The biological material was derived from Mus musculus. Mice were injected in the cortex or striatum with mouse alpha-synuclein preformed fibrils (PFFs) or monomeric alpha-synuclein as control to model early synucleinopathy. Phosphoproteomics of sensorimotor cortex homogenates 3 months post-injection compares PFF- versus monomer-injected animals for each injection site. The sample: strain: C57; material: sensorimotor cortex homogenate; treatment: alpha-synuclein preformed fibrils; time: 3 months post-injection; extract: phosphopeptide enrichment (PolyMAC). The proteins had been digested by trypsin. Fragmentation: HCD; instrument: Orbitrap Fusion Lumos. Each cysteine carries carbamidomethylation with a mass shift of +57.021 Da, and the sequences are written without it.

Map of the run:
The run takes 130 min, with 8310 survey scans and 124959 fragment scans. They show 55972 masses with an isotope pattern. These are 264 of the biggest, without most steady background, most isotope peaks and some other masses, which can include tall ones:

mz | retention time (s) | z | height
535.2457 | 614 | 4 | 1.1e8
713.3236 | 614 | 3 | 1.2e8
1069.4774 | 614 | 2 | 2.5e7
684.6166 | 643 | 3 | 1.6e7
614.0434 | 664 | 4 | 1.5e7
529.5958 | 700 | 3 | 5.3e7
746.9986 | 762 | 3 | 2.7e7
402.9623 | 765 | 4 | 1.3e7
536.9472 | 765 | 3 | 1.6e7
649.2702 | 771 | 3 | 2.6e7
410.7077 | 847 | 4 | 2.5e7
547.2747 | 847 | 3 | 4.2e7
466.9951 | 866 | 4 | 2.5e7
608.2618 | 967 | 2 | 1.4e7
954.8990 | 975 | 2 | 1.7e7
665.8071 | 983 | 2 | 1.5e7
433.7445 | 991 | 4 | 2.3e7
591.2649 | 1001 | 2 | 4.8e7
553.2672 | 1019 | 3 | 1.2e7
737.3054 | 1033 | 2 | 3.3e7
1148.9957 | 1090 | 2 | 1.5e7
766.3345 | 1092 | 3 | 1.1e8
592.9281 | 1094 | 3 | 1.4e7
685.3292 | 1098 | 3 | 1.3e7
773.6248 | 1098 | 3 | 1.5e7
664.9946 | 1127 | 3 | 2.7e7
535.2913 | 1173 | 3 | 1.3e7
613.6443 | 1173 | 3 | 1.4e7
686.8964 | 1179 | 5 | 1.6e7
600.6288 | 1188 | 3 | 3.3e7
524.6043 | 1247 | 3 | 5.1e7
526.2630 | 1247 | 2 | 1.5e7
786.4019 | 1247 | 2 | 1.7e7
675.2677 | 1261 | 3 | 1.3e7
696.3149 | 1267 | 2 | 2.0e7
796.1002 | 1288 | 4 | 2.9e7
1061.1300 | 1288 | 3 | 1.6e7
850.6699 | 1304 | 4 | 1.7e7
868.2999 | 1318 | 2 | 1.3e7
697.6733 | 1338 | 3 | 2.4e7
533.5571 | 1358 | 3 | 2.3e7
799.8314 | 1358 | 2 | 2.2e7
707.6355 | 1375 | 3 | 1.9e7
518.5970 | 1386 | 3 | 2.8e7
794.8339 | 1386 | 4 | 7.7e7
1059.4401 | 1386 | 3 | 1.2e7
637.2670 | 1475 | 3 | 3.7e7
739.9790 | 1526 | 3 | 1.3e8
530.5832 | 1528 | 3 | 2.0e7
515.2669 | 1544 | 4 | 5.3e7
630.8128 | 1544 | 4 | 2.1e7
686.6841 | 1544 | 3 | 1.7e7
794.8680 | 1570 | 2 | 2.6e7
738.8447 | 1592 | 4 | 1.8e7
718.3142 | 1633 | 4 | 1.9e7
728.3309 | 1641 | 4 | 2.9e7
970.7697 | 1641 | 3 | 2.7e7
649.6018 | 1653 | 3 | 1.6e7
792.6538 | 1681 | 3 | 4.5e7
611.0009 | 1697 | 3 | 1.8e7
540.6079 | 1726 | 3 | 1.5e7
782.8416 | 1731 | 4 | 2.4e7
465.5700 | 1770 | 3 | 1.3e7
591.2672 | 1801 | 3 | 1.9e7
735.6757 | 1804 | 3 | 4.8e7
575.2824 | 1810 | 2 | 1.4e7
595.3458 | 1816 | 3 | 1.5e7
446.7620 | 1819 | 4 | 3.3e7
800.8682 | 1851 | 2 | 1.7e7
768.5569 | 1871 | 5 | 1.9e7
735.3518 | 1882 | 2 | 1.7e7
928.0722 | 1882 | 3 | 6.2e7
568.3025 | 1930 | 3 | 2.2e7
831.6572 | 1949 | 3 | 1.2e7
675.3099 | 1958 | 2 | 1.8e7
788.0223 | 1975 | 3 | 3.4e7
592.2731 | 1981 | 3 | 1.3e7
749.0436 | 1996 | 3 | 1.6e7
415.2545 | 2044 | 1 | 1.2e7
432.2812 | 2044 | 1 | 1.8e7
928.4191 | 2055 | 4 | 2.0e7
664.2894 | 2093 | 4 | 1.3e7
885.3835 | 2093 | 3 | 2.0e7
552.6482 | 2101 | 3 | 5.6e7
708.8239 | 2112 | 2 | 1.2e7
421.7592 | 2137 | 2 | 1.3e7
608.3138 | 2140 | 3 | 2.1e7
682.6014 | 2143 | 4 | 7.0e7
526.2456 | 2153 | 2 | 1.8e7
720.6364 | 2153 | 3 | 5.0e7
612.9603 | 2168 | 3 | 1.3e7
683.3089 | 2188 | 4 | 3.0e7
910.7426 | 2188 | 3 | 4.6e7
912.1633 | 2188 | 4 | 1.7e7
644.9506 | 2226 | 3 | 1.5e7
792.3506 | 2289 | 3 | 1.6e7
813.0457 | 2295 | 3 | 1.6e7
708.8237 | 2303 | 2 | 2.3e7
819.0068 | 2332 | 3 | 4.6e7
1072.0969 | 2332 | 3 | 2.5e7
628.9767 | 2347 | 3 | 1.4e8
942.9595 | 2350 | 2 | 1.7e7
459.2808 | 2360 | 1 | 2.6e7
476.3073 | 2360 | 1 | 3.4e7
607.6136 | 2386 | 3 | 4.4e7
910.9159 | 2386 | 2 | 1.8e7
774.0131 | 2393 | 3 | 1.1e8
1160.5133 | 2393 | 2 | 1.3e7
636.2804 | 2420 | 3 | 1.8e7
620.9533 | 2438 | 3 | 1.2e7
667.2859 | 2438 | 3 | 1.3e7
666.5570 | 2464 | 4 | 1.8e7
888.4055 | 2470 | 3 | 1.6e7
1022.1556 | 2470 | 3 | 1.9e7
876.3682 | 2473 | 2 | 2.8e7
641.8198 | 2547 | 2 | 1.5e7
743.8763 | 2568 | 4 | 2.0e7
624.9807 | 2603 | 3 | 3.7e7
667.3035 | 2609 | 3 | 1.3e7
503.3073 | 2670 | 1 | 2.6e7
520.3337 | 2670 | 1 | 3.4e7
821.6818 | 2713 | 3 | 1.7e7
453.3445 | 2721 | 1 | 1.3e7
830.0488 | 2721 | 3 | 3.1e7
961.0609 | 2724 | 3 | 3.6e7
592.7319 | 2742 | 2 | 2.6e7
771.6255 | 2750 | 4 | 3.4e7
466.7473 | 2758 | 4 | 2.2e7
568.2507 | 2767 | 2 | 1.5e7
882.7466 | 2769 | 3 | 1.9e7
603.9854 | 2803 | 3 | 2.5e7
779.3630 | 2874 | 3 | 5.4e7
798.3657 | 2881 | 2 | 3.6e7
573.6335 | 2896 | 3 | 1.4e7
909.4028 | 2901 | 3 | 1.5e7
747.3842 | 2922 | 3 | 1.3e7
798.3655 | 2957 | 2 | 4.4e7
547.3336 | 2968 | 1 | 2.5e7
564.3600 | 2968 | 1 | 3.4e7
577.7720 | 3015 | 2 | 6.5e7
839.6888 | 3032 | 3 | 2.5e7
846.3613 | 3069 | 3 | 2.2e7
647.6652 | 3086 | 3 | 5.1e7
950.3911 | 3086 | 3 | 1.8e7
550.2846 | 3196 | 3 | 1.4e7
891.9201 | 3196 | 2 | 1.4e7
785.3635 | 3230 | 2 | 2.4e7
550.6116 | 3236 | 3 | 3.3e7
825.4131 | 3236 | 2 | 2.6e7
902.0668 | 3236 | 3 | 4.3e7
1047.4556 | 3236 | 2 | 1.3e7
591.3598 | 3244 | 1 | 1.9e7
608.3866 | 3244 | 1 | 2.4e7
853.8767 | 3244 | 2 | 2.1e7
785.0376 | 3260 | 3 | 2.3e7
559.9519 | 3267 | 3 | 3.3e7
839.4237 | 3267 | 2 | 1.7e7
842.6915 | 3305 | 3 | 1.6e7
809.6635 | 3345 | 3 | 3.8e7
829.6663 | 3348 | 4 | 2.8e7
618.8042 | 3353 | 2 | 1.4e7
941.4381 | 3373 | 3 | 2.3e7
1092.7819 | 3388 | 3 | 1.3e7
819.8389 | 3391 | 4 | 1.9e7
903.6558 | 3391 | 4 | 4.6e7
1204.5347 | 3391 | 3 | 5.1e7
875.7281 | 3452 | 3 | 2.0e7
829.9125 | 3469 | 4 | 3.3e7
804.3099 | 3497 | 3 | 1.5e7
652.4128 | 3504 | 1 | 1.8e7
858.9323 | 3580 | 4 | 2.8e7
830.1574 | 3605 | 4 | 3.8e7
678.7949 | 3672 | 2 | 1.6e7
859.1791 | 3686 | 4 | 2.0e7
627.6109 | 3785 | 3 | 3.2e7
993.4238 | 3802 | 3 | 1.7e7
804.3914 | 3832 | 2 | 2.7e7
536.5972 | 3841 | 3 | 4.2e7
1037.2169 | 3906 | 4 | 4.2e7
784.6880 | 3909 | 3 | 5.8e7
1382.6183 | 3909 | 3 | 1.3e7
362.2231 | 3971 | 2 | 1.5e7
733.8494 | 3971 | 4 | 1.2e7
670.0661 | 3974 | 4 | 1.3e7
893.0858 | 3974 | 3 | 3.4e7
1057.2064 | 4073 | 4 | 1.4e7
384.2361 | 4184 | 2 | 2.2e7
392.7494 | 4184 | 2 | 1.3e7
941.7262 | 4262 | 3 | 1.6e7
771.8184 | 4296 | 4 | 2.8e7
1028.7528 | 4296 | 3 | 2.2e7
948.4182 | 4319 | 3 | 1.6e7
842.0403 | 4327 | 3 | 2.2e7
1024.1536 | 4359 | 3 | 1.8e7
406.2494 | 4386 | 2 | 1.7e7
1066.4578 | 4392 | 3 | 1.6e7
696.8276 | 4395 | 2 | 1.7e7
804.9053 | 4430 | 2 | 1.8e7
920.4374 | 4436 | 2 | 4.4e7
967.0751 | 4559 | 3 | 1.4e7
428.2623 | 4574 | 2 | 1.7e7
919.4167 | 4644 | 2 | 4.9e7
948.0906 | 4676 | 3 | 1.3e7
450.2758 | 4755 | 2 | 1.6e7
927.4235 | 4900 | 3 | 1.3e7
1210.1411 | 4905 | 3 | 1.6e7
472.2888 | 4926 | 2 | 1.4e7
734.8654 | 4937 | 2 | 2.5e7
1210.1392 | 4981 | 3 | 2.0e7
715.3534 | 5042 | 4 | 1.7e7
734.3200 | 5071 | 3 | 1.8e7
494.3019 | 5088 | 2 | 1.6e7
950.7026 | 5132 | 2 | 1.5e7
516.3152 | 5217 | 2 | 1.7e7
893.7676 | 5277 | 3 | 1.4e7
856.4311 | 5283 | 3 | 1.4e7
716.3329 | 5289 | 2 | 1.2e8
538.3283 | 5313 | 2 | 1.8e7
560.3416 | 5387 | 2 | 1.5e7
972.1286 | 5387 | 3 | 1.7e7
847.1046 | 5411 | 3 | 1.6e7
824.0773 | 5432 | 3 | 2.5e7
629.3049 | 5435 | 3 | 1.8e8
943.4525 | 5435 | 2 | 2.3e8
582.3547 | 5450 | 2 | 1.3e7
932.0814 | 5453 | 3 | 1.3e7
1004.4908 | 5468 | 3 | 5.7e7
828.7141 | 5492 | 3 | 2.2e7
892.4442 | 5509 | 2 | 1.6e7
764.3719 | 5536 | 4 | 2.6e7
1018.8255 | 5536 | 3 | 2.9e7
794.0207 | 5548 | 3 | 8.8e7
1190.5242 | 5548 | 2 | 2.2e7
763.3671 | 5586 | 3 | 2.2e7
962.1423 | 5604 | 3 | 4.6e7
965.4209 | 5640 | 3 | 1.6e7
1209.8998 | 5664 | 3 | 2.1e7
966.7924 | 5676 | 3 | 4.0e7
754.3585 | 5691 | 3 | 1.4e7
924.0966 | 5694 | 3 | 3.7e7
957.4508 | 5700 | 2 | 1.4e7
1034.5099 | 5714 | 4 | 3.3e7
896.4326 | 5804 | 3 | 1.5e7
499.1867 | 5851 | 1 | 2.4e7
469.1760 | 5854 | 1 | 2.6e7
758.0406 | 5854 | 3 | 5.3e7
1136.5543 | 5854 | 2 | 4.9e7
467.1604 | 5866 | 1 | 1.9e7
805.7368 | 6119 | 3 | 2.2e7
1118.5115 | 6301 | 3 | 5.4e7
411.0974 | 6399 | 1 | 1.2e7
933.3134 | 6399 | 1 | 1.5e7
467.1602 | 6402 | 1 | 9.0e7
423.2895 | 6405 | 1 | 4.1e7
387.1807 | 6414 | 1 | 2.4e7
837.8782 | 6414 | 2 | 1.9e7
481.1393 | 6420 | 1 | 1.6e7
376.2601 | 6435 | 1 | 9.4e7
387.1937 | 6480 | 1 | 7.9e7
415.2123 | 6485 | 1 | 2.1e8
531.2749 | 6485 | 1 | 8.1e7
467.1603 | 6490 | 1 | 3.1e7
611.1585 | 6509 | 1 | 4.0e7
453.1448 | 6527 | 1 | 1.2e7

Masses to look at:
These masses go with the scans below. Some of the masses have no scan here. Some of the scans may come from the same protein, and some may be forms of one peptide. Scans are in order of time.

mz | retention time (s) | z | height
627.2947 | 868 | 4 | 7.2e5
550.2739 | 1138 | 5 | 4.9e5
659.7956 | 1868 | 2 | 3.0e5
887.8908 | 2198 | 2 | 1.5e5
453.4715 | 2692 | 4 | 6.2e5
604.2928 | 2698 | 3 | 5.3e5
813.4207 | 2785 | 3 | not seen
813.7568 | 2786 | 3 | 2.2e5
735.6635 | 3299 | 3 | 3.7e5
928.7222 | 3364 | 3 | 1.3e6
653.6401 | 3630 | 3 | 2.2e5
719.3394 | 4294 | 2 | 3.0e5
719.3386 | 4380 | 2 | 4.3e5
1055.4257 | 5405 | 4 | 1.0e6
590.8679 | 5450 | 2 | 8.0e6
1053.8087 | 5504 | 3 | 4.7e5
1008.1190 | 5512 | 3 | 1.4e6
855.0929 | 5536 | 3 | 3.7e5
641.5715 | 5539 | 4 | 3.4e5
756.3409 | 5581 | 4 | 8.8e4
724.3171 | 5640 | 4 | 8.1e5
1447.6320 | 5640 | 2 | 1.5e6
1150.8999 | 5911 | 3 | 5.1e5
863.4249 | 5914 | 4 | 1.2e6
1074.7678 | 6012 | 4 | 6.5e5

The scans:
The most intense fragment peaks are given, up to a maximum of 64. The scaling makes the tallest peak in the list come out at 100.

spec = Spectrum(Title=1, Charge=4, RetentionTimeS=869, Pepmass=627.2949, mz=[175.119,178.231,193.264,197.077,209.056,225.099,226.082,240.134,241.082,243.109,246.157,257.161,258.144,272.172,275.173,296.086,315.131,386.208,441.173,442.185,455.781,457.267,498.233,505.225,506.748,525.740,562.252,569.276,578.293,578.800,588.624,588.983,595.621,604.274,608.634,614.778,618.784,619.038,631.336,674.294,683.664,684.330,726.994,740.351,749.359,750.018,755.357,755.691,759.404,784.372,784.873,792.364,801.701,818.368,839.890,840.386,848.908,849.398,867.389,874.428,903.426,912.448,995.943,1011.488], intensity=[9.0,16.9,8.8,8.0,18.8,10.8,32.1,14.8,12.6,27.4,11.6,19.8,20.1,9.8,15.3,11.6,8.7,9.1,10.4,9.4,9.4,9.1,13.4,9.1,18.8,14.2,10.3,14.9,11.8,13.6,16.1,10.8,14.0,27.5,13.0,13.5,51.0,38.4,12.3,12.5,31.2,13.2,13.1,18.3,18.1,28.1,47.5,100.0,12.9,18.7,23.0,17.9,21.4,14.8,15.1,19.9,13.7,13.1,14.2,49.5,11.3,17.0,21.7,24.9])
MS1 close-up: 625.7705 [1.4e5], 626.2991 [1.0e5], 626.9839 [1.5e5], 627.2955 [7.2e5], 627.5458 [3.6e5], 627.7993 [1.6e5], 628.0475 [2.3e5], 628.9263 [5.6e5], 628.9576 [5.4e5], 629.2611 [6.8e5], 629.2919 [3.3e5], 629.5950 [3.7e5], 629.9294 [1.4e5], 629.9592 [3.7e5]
Putative IDs:
- NQSESHKQAEENLHDQVQEQK [strong, 90%]
Protein: Early endosome antigen 1 (Eea1, Q8BL66)
Fragment matches:
755.691 → y19^3 13C
874.428 → y7
755.357 → y19^3
226.082 → b2-NH3
243.109 → b2
1011.488 → y8
784.873 → y13^2 13C
258.144 → y2-NH3
840.386 → y14-NH3^2 13C
257.161 → y2-H2O
784.372 → y13^2
912.448 → y15^2
275.173 → y2
839.890 → y14-NH3^2
684.330 → y11^2
608.634 → y15^3
759.404 → y6
631.336 → y5
225.099 → b2-H2O
441.173 → b4-H2O
386.208 → y3-H2O

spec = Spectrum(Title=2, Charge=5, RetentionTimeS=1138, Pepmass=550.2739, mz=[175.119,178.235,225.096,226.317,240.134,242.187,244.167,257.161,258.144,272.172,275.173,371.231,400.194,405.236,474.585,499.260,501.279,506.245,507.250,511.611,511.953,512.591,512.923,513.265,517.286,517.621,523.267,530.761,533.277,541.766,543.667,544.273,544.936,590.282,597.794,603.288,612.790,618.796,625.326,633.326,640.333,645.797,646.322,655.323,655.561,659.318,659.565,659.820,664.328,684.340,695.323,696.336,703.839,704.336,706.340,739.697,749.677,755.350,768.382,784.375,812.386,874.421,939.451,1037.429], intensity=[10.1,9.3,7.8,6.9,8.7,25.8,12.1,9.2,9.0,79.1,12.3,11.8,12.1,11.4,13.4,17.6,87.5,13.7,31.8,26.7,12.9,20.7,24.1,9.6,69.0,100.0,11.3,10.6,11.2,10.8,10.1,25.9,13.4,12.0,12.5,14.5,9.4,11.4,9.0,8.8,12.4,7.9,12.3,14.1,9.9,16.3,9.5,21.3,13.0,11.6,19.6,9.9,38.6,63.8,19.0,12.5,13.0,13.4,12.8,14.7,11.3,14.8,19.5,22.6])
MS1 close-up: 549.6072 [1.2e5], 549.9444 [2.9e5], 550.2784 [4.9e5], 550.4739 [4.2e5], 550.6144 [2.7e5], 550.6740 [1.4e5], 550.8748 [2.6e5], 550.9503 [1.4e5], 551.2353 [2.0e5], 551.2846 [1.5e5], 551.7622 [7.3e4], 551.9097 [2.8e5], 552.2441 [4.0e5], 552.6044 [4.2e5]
Relative to scan 1, the neutral mass is about 241.18 Da heavier. Shared peaks include scan 1's y2, y7, y11^2, y13^2 and y19^3.
Putative IDs:
- LKNQSESHKQAEENLHDQVQEQK [strong, 90%]
Protein: Early endosome antigen 1 (Eea1, Q8BL66)
Fragment matches:
242.187 → b2
706.340 → b18^3
874.421 → y7
784.375 → y13^2
506.245 → y8^2
755.350 → y19^3
275.173 → y2
684.340 → y11^2
812.386 → b14^2
257.161 → y2-H2O
258.144 → y2-NH3

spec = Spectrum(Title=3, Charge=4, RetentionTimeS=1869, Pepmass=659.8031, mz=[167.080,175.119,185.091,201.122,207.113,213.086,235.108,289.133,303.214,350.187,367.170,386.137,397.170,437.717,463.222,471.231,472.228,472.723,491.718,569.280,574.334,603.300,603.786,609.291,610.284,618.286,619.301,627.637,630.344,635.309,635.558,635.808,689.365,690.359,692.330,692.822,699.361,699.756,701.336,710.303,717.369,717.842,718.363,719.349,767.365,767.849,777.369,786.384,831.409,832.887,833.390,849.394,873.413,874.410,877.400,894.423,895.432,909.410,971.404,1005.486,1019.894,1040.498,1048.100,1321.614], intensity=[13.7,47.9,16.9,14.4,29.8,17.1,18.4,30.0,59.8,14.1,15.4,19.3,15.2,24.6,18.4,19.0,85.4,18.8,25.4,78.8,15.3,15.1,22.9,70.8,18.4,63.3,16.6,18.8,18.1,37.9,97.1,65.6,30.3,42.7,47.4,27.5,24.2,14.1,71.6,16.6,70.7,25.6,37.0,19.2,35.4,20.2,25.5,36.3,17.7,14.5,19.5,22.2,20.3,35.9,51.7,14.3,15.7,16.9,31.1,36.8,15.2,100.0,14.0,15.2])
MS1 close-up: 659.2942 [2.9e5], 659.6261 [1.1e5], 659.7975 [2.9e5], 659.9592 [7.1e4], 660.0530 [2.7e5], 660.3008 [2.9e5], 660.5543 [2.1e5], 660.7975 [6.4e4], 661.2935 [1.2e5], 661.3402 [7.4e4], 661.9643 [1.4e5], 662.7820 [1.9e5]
Putative IDs:
- RNEAFVCKPDPSPPS[Phospho]PSEEEKR [very strong, 99%]
Protein: Protein scribble homolog (Scrib, Q80U72)
Fragment matches:
1040.498 → y9-H3PO4
635.558 → precursor-H3PO4^4 13C
472.228 → y8-H3PO4^2
569.280 → y10-H3PO4^2
701.336 → b12^2
609.291 → b10^2
717.369 → b6
635.808 → precursor-H3PO4^4 13C2
303.214 → y2
877.400 → b7
175.119 → y1
692.330 → b12-H2O^2
635.309 → precursor-H3PO4^4
1005.486 → b8
767.365 → y14-H3PO4^2
289.133 → int CK
692.822 → b12-NH3^2
777.369 → y6
437.717 → y7^2
699.361 → b6-H2O
833.390 → b15-H3PO4^2 13C
471.231 → b4
831.409 → y15-H3PO4^2
213.086 → int PD
185.091 → int PS
710.303 → y12^2
397.170 → int PDPS
832.887 → b15-H3PO4^2
350.187 → b6-H2O^2
167.080 → int PS-H2O

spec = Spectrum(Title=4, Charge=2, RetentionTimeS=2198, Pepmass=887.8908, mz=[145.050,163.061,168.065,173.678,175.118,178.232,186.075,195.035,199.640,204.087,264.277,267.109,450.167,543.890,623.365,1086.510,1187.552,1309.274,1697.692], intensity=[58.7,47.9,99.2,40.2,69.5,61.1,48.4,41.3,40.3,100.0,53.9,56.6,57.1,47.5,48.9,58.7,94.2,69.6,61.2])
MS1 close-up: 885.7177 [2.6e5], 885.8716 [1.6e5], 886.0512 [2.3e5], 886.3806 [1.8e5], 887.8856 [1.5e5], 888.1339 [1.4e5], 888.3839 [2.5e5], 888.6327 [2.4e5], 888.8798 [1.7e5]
Putative IDs: unidentified

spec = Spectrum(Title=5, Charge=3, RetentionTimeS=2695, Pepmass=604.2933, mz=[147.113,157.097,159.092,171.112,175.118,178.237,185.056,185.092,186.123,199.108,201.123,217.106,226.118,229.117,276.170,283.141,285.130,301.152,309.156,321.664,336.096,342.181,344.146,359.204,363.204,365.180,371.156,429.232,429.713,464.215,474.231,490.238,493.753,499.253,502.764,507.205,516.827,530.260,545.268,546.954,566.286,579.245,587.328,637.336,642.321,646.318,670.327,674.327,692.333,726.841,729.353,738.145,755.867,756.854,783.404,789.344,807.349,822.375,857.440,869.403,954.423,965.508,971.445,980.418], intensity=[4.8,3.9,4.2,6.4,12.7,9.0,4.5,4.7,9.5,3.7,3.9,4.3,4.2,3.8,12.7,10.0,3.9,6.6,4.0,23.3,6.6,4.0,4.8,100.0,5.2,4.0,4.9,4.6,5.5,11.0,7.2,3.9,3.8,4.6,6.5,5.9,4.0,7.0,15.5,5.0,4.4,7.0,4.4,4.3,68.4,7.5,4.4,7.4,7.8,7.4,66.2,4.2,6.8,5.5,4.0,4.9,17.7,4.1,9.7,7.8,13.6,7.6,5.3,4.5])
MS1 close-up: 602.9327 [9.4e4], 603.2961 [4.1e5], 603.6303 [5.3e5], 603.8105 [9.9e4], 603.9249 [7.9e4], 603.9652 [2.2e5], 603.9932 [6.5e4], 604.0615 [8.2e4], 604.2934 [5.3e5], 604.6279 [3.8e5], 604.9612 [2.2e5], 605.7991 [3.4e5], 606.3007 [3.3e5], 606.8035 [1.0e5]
Putative IDs:
- DGKYDLDFKSPADPSR [very strong, 99%]
Protein: Gamma-enolase (Eno2, P17183)
Fragment matches:
359.204 → y3
642.321 → y6
729.353 → y7
321.664 → y6^2
807.349 → b7
545.268 → y5
954.423 → b8
276.170 → int FK
175.118 → y1
464.215 → b4
283.141 → b3-H2O
857.440 → y8
186.123 → int GK
692.333 → b6
726.841 → b13^2
674.327 → y12^2
474.231 → y4
579.245 → b5
755.867 → y13^2
301.152 → b3
502.764 → y9^2
363.204 → int FKS
789.344 → b7-H2O
371.156 → int SPAD
344.146 → int DLD
185.092 → int SP
429.232 → y8^2
342.181 → y3-NH3
365.180 → y7^2
201.123 → int DL-CO
157.097 → int SP-CO
493.753 → y9-H2O^2
229.117 → int DL

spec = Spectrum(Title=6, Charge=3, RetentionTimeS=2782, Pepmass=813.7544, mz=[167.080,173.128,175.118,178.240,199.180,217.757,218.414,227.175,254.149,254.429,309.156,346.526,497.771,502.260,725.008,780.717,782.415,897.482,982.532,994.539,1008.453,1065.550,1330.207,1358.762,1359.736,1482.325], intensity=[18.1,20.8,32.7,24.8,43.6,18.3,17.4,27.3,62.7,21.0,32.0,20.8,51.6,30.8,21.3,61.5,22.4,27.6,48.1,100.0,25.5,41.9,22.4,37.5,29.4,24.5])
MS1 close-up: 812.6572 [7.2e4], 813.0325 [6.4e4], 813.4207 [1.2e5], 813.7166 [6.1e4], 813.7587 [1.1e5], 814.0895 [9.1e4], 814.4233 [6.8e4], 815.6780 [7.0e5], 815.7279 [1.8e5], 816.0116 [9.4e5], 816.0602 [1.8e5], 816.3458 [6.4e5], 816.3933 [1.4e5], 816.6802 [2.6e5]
Putative IDs:
- LS[Phospho]AVSSRPTTPPVAPPQAVSGPNK with an M+1 precursor [weak, 50%]
- LSAVS[Phospho]SRPTTPPVAPPQAVSGPNK with an M+1 precursor [very weak, 15%]
- LSAVSSRPTT[Phospho]PPVAPPQAVSGPNK with an M+1 precursor [very weak, 10%]
- LSAVSS[Phospho]RPTTPPVAPPQAVSGPNK with an M+1 precursor [very weak, 10%]
Protein: Transcription initiation factor TFIID subunit 9B (Taf9b, Q6NZA9)
Fragment matches for the first candidate:
994.539 → y10
254.149 → b3-H3PO4
497.771 → y10^2
982.532 → b10-H3PO4
1065.550 → y11
1358.762 → y14
502.260 → y5
897.482 → y9
782.415 → y8-H2O

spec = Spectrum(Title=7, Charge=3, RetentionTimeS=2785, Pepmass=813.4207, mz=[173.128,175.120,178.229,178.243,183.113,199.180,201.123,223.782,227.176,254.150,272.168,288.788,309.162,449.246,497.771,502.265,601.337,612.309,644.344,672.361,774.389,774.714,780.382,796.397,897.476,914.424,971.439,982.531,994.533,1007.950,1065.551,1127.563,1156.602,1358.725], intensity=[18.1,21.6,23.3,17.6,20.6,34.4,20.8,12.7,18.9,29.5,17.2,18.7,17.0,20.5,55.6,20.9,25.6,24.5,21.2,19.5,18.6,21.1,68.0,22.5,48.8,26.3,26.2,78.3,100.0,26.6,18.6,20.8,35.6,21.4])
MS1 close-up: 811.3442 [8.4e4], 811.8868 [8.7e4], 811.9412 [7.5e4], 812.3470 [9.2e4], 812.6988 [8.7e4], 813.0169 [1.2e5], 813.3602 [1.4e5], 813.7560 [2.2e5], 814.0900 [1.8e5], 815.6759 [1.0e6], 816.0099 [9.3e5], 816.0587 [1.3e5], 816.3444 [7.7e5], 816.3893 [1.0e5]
Putative IDs:
- LSAVS[Phospho]SRPTTPPVAPPQAVSGPNK [very weak, 30%]
- LSAVSSRPTT[Phospho]PPVAPPQAVSGPNK [very weak, 25%]
- LSAVSS[Phospho]RPTTPPVAPPQAVSGPNK [very weak, 15%]
- LSAVSSRPT[Phospho]TPPVAPPQAVSGPNK [very weak, 10%]
Protein: Transcription initiation factor TFIID subunit 9B (Taf9b, Q6NZA9)
Fragment matches for the first candidate:
994.533 → y10
982.531 → b10-H3PO4
497.771 → y10^2
897.476 → y9
254.150 → b3-H2O
601.337 → y6
1358.725 → y14
502.265 → y5
201.123 → b2
183.113 → b2-H2O
449.246 → y9^2
672.361 → y7
1065.551 → y11
173.128 → a2

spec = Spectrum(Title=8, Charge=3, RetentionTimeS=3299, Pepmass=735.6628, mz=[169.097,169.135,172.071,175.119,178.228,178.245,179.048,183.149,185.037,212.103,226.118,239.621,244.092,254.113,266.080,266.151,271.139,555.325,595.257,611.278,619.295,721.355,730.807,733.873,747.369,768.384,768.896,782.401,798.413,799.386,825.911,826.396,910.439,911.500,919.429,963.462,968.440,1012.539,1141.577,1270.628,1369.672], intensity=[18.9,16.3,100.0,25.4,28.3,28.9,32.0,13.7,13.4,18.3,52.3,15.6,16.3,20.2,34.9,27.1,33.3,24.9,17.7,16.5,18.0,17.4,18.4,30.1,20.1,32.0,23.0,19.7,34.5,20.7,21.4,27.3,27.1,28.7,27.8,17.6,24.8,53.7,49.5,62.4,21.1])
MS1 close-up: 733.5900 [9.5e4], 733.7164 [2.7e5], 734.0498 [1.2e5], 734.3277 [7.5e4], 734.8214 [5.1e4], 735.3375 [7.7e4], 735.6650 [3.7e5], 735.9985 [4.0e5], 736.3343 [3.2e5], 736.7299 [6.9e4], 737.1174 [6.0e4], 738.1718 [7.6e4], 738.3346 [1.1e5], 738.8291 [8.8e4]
Putative IDs:
- GNVDADS[Phospho]PVEETIQDHSALK [very strong, 99%]
Protein: DmX-like protein 2 (Dmxl2, Q8BPN8)
Fragment matches:
172.071 → b2
1270.628 → y11
1012.539 → y9
1141.577 → y10
798.413 → y7
271.139 → b3
768.384 → y14-H3PO4^2
733.873 → y13^2
911.500 → y8
555.325 → y5
825.911 → y15-H3PO4^2
1369.672 → y12
254.113 → b3-NH3
244.092 → int QD

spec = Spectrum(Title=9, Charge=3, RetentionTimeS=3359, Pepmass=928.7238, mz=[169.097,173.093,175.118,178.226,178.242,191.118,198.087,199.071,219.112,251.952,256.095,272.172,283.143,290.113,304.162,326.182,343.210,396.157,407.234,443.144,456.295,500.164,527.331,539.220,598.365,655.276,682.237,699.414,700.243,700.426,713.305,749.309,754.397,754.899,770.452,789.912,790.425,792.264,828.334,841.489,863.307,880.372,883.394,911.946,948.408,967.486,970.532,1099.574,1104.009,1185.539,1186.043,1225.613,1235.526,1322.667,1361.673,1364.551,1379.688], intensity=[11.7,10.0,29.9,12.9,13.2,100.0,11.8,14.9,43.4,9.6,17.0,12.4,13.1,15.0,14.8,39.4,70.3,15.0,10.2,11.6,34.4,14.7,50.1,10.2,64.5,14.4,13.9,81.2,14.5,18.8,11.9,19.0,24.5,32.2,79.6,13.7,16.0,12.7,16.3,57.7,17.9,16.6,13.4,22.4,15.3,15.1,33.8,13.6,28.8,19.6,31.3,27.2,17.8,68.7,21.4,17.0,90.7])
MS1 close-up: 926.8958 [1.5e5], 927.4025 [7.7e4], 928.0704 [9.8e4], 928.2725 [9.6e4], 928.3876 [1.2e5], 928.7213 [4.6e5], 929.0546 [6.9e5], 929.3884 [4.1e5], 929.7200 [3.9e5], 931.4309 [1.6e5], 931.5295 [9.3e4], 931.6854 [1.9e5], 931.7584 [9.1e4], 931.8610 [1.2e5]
Putative IDs:
- AFYGS[Phospho]EEDEAKGPGS[Phospho]EEAATAALPAR [strong, 95%]
Protein: AP-3 complex subunit beta-2 (Ap3b2, Q9JME5)
Fragment matches:
191.118 → a2
1379.688 → y15-H3PO4
699.414 → y7
770.452 → y8
343.210 → y3
1322.667 → y14-H3PO4
598.365 → y6
841.489 → y9
527.331 → y5
219.112 → b2
326.182 → y3-NH3
456.295 → y4
970.532 → y10
754.899 → y16-H3PO4^2 13C
175.118 → y1
1225.613 → y13-H3PO4
754.397 → y16-H3PO4^2
911.946 → y19-H3PO4^2
789.912 → y17-H3PO4^2
1099.574 → y11
169.097 → int PA
173.093 → int AT

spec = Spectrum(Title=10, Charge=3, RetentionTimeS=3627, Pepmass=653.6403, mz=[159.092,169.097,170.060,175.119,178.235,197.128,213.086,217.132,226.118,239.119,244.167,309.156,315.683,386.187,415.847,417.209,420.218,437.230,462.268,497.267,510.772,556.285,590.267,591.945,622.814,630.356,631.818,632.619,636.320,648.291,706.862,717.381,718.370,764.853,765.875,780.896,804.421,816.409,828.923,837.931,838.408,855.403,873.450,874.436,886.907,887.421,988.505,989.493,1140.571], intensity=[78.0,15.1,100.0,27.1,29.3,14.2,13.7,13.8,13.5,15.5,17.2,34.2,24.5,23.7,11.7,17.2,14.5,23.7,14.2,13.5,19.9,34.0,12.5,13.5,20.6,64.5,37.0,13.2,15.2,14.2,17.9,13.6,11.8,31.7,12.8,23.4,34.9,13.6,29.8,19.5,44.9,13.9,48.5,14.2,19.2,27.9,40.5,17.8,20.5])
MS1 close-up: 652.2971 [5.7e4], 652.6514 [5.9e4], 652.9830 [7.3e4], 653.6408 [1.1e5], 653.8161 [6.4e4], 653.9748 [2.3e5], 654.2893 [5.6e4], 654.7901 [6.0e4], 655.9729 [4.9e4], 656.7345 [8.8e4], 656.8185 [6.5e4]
Putative IDs:
- WPFSGKTS[Phospho]PSSSPASLSR [moderate, 75%]
- WPFS[Phospho]GKTSPSSSPASLSR [very weak, 10%]
Protein: Choline-phosphate cytidylyltransferase A (Pcyt1a, P49586)
Fragment matches for the first candidate:
159.092 → W immonium
630.356 → y6
873.450 → y9-H2O
988.505 → y10
804.421 → y8
764.853 → y15^2
175.119 → y1
315.683 → y6^2
837.931 → y17-H3PO4^2
886.907 → y17^2
462.268 → y4
717.381 → y7

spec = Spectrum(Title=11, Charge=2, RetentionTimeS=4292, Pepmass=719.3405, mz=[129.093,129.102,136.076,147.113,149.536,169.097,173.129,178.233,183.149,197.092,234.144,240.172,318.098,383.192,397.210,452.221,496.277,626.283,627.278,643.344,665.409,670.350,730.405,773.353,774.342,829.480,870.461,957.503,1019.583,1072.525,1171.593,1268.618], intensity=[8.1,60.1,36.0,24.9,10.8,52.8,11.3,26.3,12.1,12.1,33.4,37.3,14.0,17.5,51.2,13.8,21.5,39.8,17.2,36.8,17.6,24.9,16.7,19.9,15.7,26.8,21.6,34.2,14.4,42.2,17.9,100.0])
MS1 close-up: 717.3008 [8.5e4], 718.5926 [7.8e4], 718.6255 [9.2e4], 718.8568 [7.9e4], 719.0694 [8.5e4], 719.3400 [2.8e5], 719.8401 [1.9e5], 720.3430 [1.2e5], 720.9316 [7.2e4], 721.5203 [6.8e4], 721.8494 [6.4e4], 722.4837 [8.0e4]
Putative IDs:
- VS[Phospho]VDSNLFVYSK [very strong, 99%]
Protein: DmX-like protein 2 (Dmxl2, Q8BPN8)
Fragment matches:
129.102 → y1-H2O
169.097 → b2-H3PO4
397.210 → y3
1072.525 → y9
643.344 → y5
136.076 → Y immonium
957.503 → y8
234.144 → y2
147.113 → y1
670.350 → precursor-H3PO4^2
870.461 → y7
496.277 → y4
1171.593 → y10
383.192 → b4-H3PO4

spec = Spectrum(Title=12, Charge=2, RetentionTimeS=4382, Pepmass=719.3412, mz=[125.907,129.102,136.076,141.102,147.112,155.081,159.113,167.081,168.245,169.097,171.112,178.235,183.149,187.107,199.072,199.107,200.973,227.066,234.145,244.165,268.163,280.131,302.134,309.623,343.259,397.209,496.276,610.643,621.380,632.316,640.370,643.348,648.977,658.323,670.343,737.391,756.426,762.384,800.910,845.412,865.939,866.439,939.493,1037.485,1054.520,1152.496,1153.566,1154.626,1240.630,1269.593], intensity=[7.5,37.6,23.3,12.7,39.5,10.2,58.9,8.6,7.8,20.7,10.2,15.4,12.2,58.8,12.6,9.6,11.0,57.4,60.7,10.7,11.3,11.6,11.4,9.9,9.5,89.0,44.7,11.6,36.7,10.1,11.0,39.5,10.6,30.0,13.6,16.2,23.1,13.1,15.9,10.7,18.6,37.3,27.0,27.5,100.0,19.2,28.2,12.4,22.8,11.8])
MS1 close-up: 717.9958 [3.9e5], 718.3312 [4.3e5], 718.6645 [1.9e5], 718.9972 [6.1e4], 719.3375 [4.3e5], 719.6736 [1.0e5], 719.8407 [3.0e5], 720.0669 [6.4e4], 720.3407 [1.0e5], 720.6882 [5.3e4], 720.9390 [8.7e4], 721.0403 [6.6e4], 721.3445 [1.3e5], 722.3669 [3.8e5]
The same precursor as scan 11, but 2 min later. A modification may sit on another residue here, which would move the fragments between the two sites. Recurring here: that scan's y1, y2, y3, y4 and y5.
Putative IDs:
- VSVDS[Phospho]NLFVYSK [very strong, 99%]
Protein: DmX-like protein 2 (Dmxl2, Q8BPN8)
Fragment matches:
1054.520 → y9-H3PO4
397.209 → y3
234.145 → y2
159.113 → a2
187.107 → b2
496.276 → y4
147.112 → y1
643.348 → y5
129.102 → y1-H2O
1037.485 → y8
939.493 → y8-H3PO4
136.076 → Y immonium
756.426 → y6
1240.630 → y11-H3PO4
169.097 → b2-H2O
1152.496 → y9
670.343 → precursor-H3PO4^2
302.134 → int SVD
268.163 → b3-H2O

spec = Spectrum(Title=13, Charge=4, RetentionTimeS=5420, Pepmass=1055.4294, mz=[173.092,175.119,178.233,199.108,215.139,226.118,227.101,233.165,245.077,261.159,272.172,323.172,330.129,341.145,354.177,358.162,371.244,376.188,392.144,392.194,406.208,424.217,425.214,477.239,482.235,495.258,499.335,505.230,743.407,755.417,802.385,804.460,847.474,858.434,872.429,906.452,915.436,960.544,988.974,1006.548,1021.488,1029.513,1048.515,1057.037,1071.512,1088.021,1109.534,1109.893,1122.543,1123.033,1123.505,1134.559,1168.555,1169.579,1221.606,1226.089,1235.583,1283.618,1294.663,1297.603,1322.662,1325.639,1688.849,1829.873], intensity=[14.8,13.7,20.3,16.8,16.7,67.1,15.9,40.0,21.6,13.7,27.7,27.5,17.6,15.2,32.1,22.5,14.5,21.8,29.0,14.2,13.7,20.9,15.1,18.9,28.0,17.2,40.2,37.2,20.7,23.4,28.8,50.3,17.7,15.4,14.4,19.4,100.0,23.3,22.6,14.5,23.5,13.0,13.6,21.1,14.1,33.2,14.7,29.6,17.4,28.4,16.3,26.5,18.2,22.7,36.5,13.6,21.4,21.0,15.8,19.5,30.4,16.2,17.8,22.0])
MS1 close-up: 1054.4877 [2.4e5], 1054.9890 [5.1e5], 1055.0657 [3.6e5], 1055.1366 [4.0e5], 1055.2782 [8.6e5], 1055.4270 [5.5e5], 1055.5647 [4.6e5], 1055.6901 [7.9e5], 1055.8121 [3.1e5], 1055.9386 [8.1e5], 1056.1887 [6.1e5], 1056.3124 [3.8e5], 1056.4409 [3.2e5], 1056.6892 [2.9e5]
Putative IDs:
- IFDEIMGCFCDS[Phospho]PPQS[Phospho]PTFPESGHTSLYDEDKVPR [strong, 90%]
Protein: Acetyl-CoA carboxylase 1 (Acaca, Q5SWU9)
Fragment matches:
915.436 → y16^2
226.118 → int PQ
499.335 → y4
233.165 → a2
505.230 → b4
1221.606 → y10
1088.021 → y19^2
1322.662 → y11
392.144 → int FDE
802.385 → y14^2
272.172 → y2
323.172 → int PPQ
1021.488 → y8
988.974 → y17^2
358.162 → int DEI
1829.873 → y16
376.188 → b3
245.077 → int DE
1283.618 → y23-H3PO4^2
743.407 → y6
1122.543 → y20-H3PO4^2
199.108 → int PT
227.101 → int PE
858.434 → y7
371.244 → y3
261.159 → b2
175.119 → y1

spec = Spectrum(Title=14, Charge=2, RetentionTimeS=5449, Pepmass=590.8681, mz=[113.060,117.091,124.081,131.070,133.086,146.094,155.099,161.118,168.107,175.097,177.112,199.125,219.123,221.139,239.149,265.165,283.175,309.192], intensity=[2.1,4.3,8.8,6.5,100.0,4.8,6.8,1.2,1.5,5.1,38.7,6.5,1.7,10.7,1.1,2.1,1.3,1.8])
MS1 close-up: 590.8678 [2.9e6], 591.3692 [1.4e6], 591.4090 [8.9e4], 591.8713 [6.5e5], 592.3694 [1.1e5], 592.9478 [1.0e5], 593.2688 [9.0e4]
Putative IDs:
- KKRPKPGGAGGK [weak, 60%]
Protein: BUD13 homolog (Bud13, Q8R149), if the peptide is right
Fragment matches: no ion series assigned

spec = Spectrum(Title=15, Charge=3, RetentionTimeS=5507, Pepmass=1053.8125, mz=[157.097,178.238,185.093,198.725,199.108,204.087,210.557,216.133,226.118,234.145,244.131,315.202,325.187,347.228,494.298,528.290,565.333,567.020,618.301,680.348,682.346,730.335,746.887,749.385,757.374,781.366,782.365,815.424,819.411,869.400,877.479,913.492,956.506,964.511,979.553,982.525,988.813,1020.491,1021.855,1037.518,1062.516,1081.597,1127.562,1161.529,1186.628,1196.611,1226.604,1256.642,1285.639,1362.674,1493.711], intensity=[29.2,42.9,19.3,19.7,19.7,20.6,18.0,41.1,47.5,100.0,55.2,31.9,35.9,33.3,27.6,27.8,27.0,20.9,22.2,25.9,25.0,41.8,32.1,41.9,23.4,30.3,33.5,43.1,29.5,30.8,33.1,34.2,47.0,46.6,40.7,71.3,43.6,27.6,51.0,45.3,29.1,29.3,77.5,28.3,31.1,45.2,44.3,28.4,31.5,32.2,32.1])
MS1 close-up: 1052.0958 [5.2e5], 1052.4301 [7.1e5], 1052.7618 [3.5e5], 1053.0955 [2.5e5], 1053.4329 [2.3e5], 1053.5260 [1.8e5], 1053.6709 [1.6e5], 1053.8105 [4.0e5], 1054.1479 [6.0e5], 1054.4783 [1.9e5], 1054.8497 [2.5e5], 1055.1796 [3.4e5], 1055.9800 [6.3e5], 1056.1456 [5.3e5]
Putative IDs:
- VGSVLDS[Phospho]RVSVDS[Phospho]NLFVYSKS[Phospho]DAFLSK [very weak, 35%]
- VGSVLDSRVS[Phospho]VDS[Phospho]NLFVYSKS[Phospho]DAFLSK [very weak, 30%]
- VGS[Phospho]VLDSRVSVDS[Phospho]NLFVYSKS[Phospho]DAFLSK [very weak, 30%]
Protein: DmX-like protein 2 (Dmxl2, Q8BPN8)
Fragment matches for the first candidate:
234.145 → y2
1127.562 → y10-H3PO4
982.525 → b10-H3PO4
244.131 → b3
226.118 → b3-H2O
964.511 → y9-H3PO4
1196.611 → b12-H3PO4
749.385 → y7-H3PO4
216.133 → a3
325.187 → b4-H2O
347.228 → y3
877.479 → y8-H3PO4
1081.597 → b11-H3PO4
157.097 → b2
494.298 → y4
565.333 → y5

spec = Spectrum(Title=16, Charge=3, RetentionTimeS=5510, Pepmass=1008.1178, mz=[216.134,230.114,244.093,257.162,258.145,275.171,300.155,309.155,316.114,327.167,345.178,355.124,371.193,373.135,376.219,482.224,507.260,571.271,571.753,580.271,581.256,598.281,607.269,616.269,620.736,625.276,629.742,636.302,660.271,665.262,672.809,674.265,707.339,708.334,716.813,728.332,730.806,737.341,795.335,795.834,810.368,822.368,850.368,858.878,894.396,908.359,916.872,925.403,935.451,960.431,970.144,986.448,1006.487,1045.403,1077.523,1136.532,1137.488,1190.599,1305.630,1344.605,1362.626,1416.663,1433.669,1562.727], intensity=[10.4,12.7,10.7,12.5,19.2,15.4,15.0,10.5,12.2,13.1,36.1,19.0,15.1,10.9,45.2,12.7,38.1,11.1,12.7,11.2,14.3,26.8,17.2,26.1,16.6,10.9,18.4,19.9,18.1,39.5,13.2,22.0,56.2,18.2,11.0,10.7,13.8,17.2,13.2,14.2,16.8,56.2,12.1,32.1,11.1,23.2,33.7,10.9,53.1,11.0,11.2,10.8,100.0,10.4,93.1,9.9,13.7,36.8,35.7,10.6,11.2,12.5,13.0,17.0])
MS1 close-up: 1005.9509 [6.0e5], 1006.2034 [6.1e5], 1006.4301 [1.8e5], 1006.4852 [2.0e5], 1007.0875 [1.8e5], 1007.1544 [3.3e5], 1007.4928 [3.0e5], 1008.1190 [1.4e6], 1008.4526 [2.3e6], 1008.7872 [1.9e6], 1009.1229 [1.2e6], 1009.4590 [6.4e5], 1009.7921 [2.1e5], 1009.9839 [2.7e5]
Putative IDs:
- KSEPSS[Phospho]PDHGSSAIEQDLAALDAEMTQK [moderate, 75%]
- KSEPS[Phospho]SPDHGSSAIEQDLAALDAEMTQK [very weak, 15%]
Protein: 1-phosphatidylinositol 4,5-bisphosphate phosphodiesterase beta-1 (Plcb1, Q9Z1B3)
Fragment matches for the first candidate:
1006.487 → y9
1077.523 → y10
707.339 → y6
822.368 → y7
935.451 → y8
376.219 → y3
665.262 → b13-H2O^2
507.260 → y4
1190.599 → y11
345.178 → b3
1305.630 → y12
916.872 → b17^2
598.281 → b6-H3PO4
908.359 → b17-NH3^2
674.265 → b13^2
636.302 → y5
258.145 → y2-NH3
355.124 → int EQD-H2O
629.742 → b12-H2O^2
1562.727 → y14
810.368 → b8-H3PO4
275.171 → y2
371.193 → int IEQ
300.155 → int DLA
795.834 → b15^2 13C
730.806 → b14^2
795.335 → b15^2
327.167 → b3-H2O
230.114 → int TQ
257.162 → y2-H2O
1416.663 → y13-NH3
316.114 → int DAE
1362.626 → b14-H3PO4
625.276 → b13-H3PO4^2
373.135 → int EQD
244.093 → int QD
216.134 → b2
1045.403 → b9

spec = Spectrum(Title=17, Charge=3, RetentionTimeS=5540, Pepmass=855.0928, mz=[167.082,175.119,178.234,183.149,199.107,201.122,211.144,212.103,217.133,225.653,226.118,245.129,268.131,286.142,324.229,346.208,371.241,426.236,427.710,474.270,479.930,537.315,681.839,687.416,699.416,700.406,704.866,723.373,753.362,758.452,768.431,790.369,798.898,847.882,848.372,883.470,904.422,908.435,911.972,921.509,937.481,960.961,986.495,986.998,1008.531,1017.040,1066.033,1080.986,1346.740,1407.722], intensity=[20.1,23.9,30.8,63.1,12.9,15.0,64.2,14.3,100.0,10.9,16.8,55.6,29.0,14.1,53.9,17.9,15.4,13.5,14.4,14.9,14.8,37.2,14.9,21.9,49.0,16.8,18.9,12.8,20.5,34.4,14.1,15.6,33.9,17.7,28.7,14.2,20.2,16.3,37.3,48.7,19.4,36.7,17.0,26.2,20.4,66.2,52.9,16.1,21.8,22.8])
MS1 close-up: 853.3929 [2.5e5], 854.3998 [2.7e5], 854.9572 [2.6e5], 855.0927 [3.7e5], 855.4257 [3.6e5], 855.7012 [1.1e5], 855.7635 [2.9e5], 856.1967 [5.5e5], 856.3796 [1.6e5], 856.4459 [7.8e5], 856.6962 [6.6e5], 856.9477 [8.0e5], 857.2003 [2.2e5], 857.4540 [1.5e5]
Putative IDs:
- TSPFPILLSFENHVDS[Phospho]PKQQAK [very strong, 99%]
Protein: 1-phosphatidylinositol 4,5-bisphosphate phosphodiesterase beta-1 (Plcb1, Q9Z1B3)
Fragment matches:
1017.040 → y18-H3PO4^2
324.229 → int PIL
1066.033 → y18^2
699.416 → y6
911.972 → y16-H3PO4^2
960.961 → y16^2
798.898 → y14-H3PO4^2
268.131 → b3-H2O
904.422 → y15^2
346.208 → y3
847.882 → y14^2
201.122 → y2-NH3
474.270 → y4
681.839 → y12-H3PO4^2
883.470 → y8-H3PO4
768.431 → y7-H3PO4
286.142 → b3

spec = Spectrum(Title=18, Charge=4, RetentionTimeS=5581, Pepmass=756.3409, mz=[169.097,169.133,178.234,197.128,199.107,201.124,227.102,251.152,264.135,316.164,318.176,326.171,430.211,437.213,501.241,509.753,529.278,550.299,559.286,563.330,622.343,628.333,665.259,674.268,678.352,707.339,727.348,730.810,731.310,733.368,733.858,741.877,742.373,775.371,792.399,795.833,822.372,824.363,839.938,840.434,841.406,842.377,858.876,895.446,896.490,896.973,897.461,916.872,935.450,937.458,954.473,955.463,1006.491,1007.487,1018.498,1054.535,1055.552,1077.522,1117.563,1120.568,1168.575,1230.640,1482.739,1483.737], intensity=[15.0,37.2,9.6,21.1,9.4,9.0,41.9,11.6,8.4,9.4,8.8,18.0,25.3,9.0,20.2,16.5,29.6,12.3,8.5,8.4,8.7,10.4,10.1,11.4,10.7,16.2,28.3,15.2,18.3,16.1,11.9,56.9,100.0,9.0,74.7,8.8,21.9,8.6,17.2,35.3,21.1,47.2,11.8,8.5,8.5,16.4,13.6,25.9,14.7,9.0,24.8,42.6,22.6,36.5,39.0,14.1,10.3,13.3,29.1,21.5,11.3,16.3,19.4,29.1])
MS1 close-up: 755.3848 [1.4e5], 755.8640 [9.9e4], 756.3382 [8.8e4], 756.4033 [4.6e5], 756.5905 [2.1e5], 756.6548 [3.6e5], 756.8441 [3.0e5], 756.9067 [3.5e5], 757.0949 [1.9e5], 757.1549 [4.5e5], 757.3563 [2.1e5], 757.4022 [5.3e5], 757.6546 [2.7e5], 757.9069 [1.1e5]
Putative IDs:
- KSEPSS[Phospho]PDHGSSAIEQDLAALDAEMTQK [weak, 40%]
- KSEPS[Phospho]SPDHGSSAIEQDLAALDAEMTQK [very weak, 25%]
- KS[Phospho]EPSSPDHGSSAIEQDLAALDAEMTQK [very weak, 15%]
Protein: 1-phosphatidylinositol 4,5-bisphosphate phosphodiesterase beta-1 (Plcb1, Q9Z1B3), if the peptide is right
Fragment matches for the first candidate:
916.872 → b17^2
1006.491 → y9
822.372 → y7
731.310 → b14^2 13C
707.339 → y6
730.810 → b14^2
935.450 → y8
1077.522 → y10
674.268 → b13^2
665.259 → b13-H2O^2
199.107 → b2-NH3

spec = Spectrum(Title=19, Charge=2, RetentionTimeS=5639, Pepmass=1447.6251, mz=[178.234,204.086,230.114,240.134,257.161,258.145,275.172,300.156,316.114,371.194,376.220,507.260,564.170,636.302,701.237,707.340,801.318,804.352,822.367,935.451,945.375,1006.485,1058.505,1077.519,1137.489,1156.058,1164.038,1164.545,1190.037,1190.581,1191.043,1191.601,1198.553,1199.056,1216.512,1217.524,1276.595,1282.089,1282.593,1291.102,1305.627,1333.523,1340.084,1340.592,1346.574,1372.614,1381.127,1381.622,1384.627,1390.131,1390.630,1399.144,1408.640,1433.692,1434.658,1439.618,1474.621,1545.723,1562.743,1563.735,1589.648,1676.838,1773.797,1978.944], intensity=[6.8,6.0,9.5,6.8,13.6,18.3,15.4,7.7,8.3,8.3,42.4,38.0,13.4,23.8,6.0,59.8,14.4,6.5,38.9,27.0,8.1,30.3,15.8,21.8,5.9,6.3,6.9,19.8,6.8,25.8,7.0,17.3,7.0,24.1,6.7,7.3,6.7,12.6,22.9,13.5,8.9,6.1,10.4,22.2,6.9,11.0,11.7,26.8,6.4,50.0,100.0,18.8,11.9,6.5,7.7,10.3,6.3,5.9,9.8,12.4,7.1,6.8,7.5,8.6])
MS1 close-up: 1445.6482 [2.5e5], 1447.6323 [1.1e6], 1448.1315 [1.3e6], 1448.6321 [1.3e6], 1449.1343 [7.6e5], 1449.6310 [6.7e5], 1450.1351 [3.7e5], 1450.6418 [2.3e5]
Putative IDs:
- S[Phospho]EPSSPDHGSSAIEQDLAALDAEMTQK [weak, 40%]
- SEPSS[Phospho]PDHGSSAIEQDLAALDAEMTQK [weak, 40%]
- SEPS[Phospho]SPDHGSSAIEQDLAALDAEMTQK [very weak, 5%]
- SEPSSPDHGSS[Phospho]AIEQDLAALDAEMTQK [very weak, 5%]
Protein: 1-phosphatidylinositol 4,5-bisphosphate phosphodiesterase beta-1 (Plcb1, Q9Z1B3)
Fragment matches for the first candidate:
707.340 → y6
376.220 → y3
822.367 → y7
507.260 → y4
1006.485 → y9
935.451 → y8
1199.056 → y23-NH3^2
636.302 → y5
1077.519 → y10
258.145 → y2-NH3
275.172 → y2
257.161 → y2-H2O
1563.735 → y14 13C
1562.743 → y14
1305.627 → y12
371.194 → int IEQ
316.114 → int DAE
300.156 → int DLA
1198.553 → y23-H2O^2
1164.038 → y22^2
804.352 → y7-H2O
1433.692 → y13
1545.723 → y14-NH3

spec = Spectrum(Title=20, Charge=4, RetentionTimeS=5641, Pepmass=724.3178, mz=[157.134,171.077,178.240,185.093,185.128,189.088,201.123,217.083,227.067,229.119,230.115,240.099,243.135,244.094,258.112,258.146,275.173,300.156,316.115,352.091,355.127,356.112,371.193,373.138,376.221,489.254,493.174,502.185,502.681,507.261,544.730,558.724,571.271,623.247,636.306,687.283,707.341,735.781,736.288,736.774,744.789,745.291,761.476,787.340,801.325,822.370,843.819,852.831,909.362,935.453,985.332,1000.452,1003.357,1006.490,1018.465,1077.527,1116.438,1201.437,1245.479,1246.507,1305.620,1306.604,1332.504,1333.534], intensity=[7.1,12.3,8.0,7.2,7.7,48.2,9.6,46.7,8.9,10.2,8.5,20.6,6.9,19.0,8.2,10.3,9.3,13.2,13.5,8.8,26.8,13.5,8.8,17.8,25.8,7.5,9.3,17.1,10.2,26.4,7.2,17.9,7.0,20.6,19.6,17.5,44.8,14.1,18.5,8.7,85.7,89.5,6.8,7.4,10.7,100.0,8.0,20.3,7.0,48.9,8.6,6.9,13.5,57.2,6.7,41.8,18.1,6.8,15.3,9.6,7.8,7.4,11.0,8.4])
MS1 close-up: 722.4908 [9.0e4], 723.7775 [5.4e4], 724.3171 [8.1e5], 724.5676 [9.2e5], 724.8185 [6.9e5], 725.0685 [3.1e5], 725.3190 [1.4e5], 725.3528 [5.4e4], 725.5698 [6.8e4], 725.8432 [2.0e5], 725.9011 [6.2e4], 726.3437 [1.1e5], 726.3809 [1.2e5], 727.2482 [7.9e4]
Putative IDs:
- SEPSS[Phospho]PDHGSSAIEQDLAALDAEMTQK [weak, 60%]
- SEPSSPDHGS[Phospho]SAIEQDLAALDAEMTQK [very weak, 15%]
- SEPS[Phospho]SPDHGSSAIEQDLAALDAEMTQK [very weak, 15%]
- SEPSSPDHGSS[Phospho]AIEQDLAALDAEMTQK [very weak, 10%]
Protein: 1-phosphatidylinositol 4,5-bisphosphate phosphodiesterase beta-1 (Plcb1, Q9Z1B3)
Fragment matches for the first candidate:
822.370 → y7
1006.490 → y9
935.453 → y8
189.088 → a2
217.083 → b2
707.341 → y6
1077.527 → y10
355.127 → int EQD-H2O
507.261 → y4
376.221 → y3
240.099 → int EQ-H2O
852.831 → b16^2
636.306 → y5
244.094 → int QD
373.138 → int EQD
316.115 → int DAE
300.156 → int DLA
1332.504 → b13
258.146 → y2-NH3
229.119 → int DL
201.123 → int DL-CO
275.173 → y2
371.193 → int IEQ
352.091 → int PSS[Phospho]
230.115 → int TQ
258.112 → int EQ
843.819 → b16-H2O^2
185.128 → int AI
489.254 → y4-H2O
185.093 → int PS
157.134 → int AI-CO
909.362 → b17^2
243.135 → int IE

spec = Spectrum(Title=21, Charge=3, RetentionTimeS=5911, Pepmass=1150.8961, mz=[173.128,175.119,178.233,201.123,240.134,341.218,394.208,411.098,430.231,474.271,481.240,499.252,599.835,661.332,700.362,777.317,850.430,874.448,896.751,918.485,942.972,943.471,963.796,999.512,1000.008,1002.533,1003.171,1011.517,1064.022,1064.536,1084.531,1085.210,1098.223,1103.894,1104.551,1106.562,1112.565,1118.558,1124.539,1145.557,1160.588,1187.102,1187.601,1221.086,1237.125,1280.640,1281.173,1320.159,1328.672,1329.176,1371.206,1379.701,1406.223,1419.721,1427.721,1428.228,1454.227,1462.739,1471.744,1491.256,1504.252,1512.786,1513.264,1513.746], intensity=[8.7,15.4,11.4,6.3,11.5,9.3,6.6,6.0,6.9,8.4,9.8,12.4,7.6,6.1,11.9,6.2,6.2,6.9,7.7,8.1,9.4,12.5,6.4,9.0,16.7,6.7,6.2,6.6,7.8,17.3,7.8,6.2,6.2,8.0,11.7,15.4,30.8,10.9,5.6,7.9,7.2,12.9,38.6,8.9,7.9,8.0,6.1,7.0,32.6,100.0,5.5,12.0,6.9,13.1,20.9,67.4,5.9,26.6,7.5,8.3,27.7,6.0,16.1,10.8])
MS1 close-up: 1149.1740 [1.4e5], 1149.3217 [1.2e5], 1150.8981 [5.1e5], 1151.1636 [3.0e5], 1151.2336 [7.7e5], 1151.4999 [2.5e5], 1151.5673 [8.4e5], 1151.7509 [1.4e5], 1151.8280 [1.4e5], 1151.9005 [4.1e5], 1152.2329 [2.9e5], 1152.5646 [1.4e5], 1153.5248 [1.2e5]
Putative IDs:
- AEKTS[Phospho]PTPSVFVELGEEELEAVTARPEAVER [strong, 85%]
Protein: Bcl-2-like protein 13 (Bcl2l13, P59017)
Fragment matches:
1329.176 → y24^2 13C
1428.228 → y26^2 13C
1328.672 → y24^2
1427.721 → y26^2
1000.008 → y18^2 13C
175.119 → y1
1187.102 → y21^2
943.471 → y17^2 13C
499.252 → b5-H3PO4
700.362 → y6
1104.551 → y20-H2O^2
942.972 → y17^2
999.512 → y18^2
474.271 → y4
1064.022 → y19^2
599.835 → y11^2
1320.159 → y24-NH3^2
430.231 → b4
1011.517 → y9-NH3
777.317 → b7-H2O

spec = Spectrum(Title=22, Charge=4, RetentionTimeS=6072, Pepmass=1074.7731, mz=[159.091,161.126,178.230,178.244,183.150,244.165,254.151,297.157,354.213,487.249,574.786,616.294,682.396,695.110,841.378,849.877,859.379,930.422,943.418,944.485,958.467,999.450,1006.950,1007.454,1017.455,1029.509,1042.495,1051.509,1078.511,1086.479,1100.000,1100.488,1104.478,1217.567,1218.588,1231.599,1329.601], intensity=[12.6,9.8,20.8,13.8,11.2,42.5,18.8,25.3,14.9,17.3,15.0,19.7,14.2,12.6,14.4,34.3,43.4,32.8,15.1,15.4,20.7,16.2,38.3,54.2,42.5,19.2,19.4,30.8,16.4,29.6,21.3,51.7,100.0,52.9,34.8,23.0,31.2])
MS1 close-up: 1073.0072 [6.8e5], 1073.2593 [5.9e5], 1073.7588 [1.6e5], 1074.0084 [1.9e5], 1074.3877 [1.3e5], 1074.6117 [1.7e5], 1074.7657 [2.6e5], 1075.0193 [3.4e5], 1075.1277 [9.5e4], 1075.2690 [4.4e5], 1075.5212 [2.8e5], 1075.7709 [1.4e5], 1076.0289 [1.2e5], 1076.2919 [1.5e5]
Putative IDs:
- LRTES[Phospho]IEEHATPNSAPAQWPGVSSLINLLSSAQDEDQPK [weak, 50%]
- LRT[Phospho]ESIEEHATPNSAPAQWPGVSSLINLLSSAQDEDQPK [very weak, 20%]
- LRTESIEEHAT[Phospho]PNSAPAQWPGVSSLINLLSSAQDEDQPK [very weak, 15%]
- LRTESIEEHATPNS[Phospho]APAQWPGVSSLINLLSSAQDEDQPK [very weak, 5%]
Protein: DmX-like protein 2 (Dmxl2, Q8BPN8)
Fragment matches for the first candidate:
1104.478 → y10
1007.454 → b18^2 13C
1217.567 → y11
859.379 → y7
244.165 → y2
1017.455 → y9
1006.950 → b18^2
849.877 → b15-H2O^2
930.422 → y8
1329.601 → b11-H2O
1086.479 → y10-H2O
297.157 → int PAQ
1100.000 → b19^2
616.294 → y5
254.151 → int PGV
487.249 → y4
999.450 → y9-H2O
574.786 → b10-H3PO4^2
354.213 → b3-NH3
841.378 → y7-H2O
682.396 → b6-H3PO4
159.091 → W immonium

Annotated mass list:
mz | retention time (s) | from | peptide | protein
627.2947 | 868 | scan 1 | NQSESHKQAEENLHDQVQEQK | Eea1
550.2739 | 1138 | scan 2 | LKNQSESHKQAEENLHDQVQEQK | Eea1
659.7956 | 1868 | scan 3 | RNEAFVCKPDPSPPS[Phospho]PSEEEKR | Scrib
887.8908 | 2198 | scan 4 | unassigned | -
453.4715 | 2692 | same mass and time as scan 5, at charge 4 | DGKYDLDFKSPADPSR | Eno2
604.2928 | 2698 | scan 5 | DGKYDLDFKSPADPSR | Eno2
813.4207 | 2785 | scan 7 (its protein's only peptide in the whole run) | LSAVS[Phospho]SRPTTPPVAPPQAVSGPNK (site uncertain) | Taf9b (rests on one peptide)
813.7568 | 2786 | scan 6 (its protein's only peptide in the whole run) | LS[Phospho]AVSSRPTTPPVAPPQAVSGPNK with an M+1 precursor (site uncertain) | Taf9b (rests on one peptide)
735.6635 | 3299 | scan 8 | GNVDADS[Phospho]PVEETIQDHSALK | Dmxl2
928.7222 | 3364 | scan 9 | AFYGS[Phospho]EEDEAKGPGS[Phospho]EEAATAALPAR | Ap3b2
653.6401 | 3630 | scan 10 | WPFSGKTS[Phospho]PSSSPASLSR (site uncertain) | Pcyt1a
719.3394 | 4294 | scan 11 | VS[Phospho]VDSNLFVYSK | Dmxl2
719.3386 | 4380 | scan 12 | VSVDS[Phospho]NLFVYSK | Dmxl2
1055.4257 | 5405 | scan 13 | IFDEIMGCFCDS[Phospho]PPQS[Phospho]PTFPESGHTSLYDEDKVPR | Acaca
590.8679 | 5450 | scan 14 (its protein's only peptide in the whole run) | KKRPKPGGAGGK (uncertain) | Bud13, if the peptide is right (rests on one peptide)
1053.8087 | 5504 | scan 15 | VGSVLDS[Phospho]RVSVDS[Phospho]NLFVYSKS[Phospho]DAFLSK (site uncertain) | Dmxl2
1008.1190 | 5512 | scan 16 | KSEPSS[Phospho]PDHGSSAIEQDLAALDAEMTQK (site uncertain) | Plcb1
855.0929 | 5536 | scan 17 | TSPFPILLSFENHVDS[Phospho]PKQQAK | Plcb1
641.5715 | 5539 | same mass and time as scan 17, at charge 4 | TSPFPILLSFENHVDS[Phospho]PKQQAK | Plcb1
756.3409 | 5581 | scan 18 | KSEPSS[Phospho]PDHGSSAIEQDLAALDAEMTQK (only a guess) | Plcb1, if the peptide is right
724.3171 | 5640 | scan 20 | SEPSS[Phospho]PDHGSSAIEQDLAALDAEMTQK (site uncertain) | Plcb1
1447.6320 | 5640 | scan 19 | S[Phospho]EPSSPDHGSSAIEQDLAALDAEMTQK (site uncertain) | Plcb1
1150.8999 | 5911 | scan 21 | AEKTS[Phospho]PTPSVFVELGEEELEAVTARPEAVER | Bcl2l13
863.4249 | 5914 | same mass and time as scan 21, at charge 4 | AEKTS[Phospho]PTPSVFVELGEEELEAVTARPEAVER | Bcl2l13
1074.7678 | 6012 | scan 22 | LRTES[Phospho]IEEHATPNSAPAQWPGVSSLINLLSSAQDEDQPK (site uncertain) | Dmxl2

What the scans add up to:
- Scans 1 and 2: 2 peptides of Early endosome antigen 1 (Eea1, Q8BL66). These scans cover residues 584-606 of its 1411 residues.
- Scans 8, 11, 12, 15 and 22: 4 peptides of DmX-like protein 2 (Dmxl2, Q8BPN8). These scans cover residues 1132-1158, 1282-1301 and 2296-2334 of its 3032 residues.
- Scans 16, 17, 19 and 20: 3 peptides of 1-phosphatidylinositol 4,5-bisphosphate phosphodiesterase beta-1 (Plcb1, Q9Z1B3). These scans cover residues 402-423 and 977-1004 of its 1216 residues. Scan 18 may belong here too.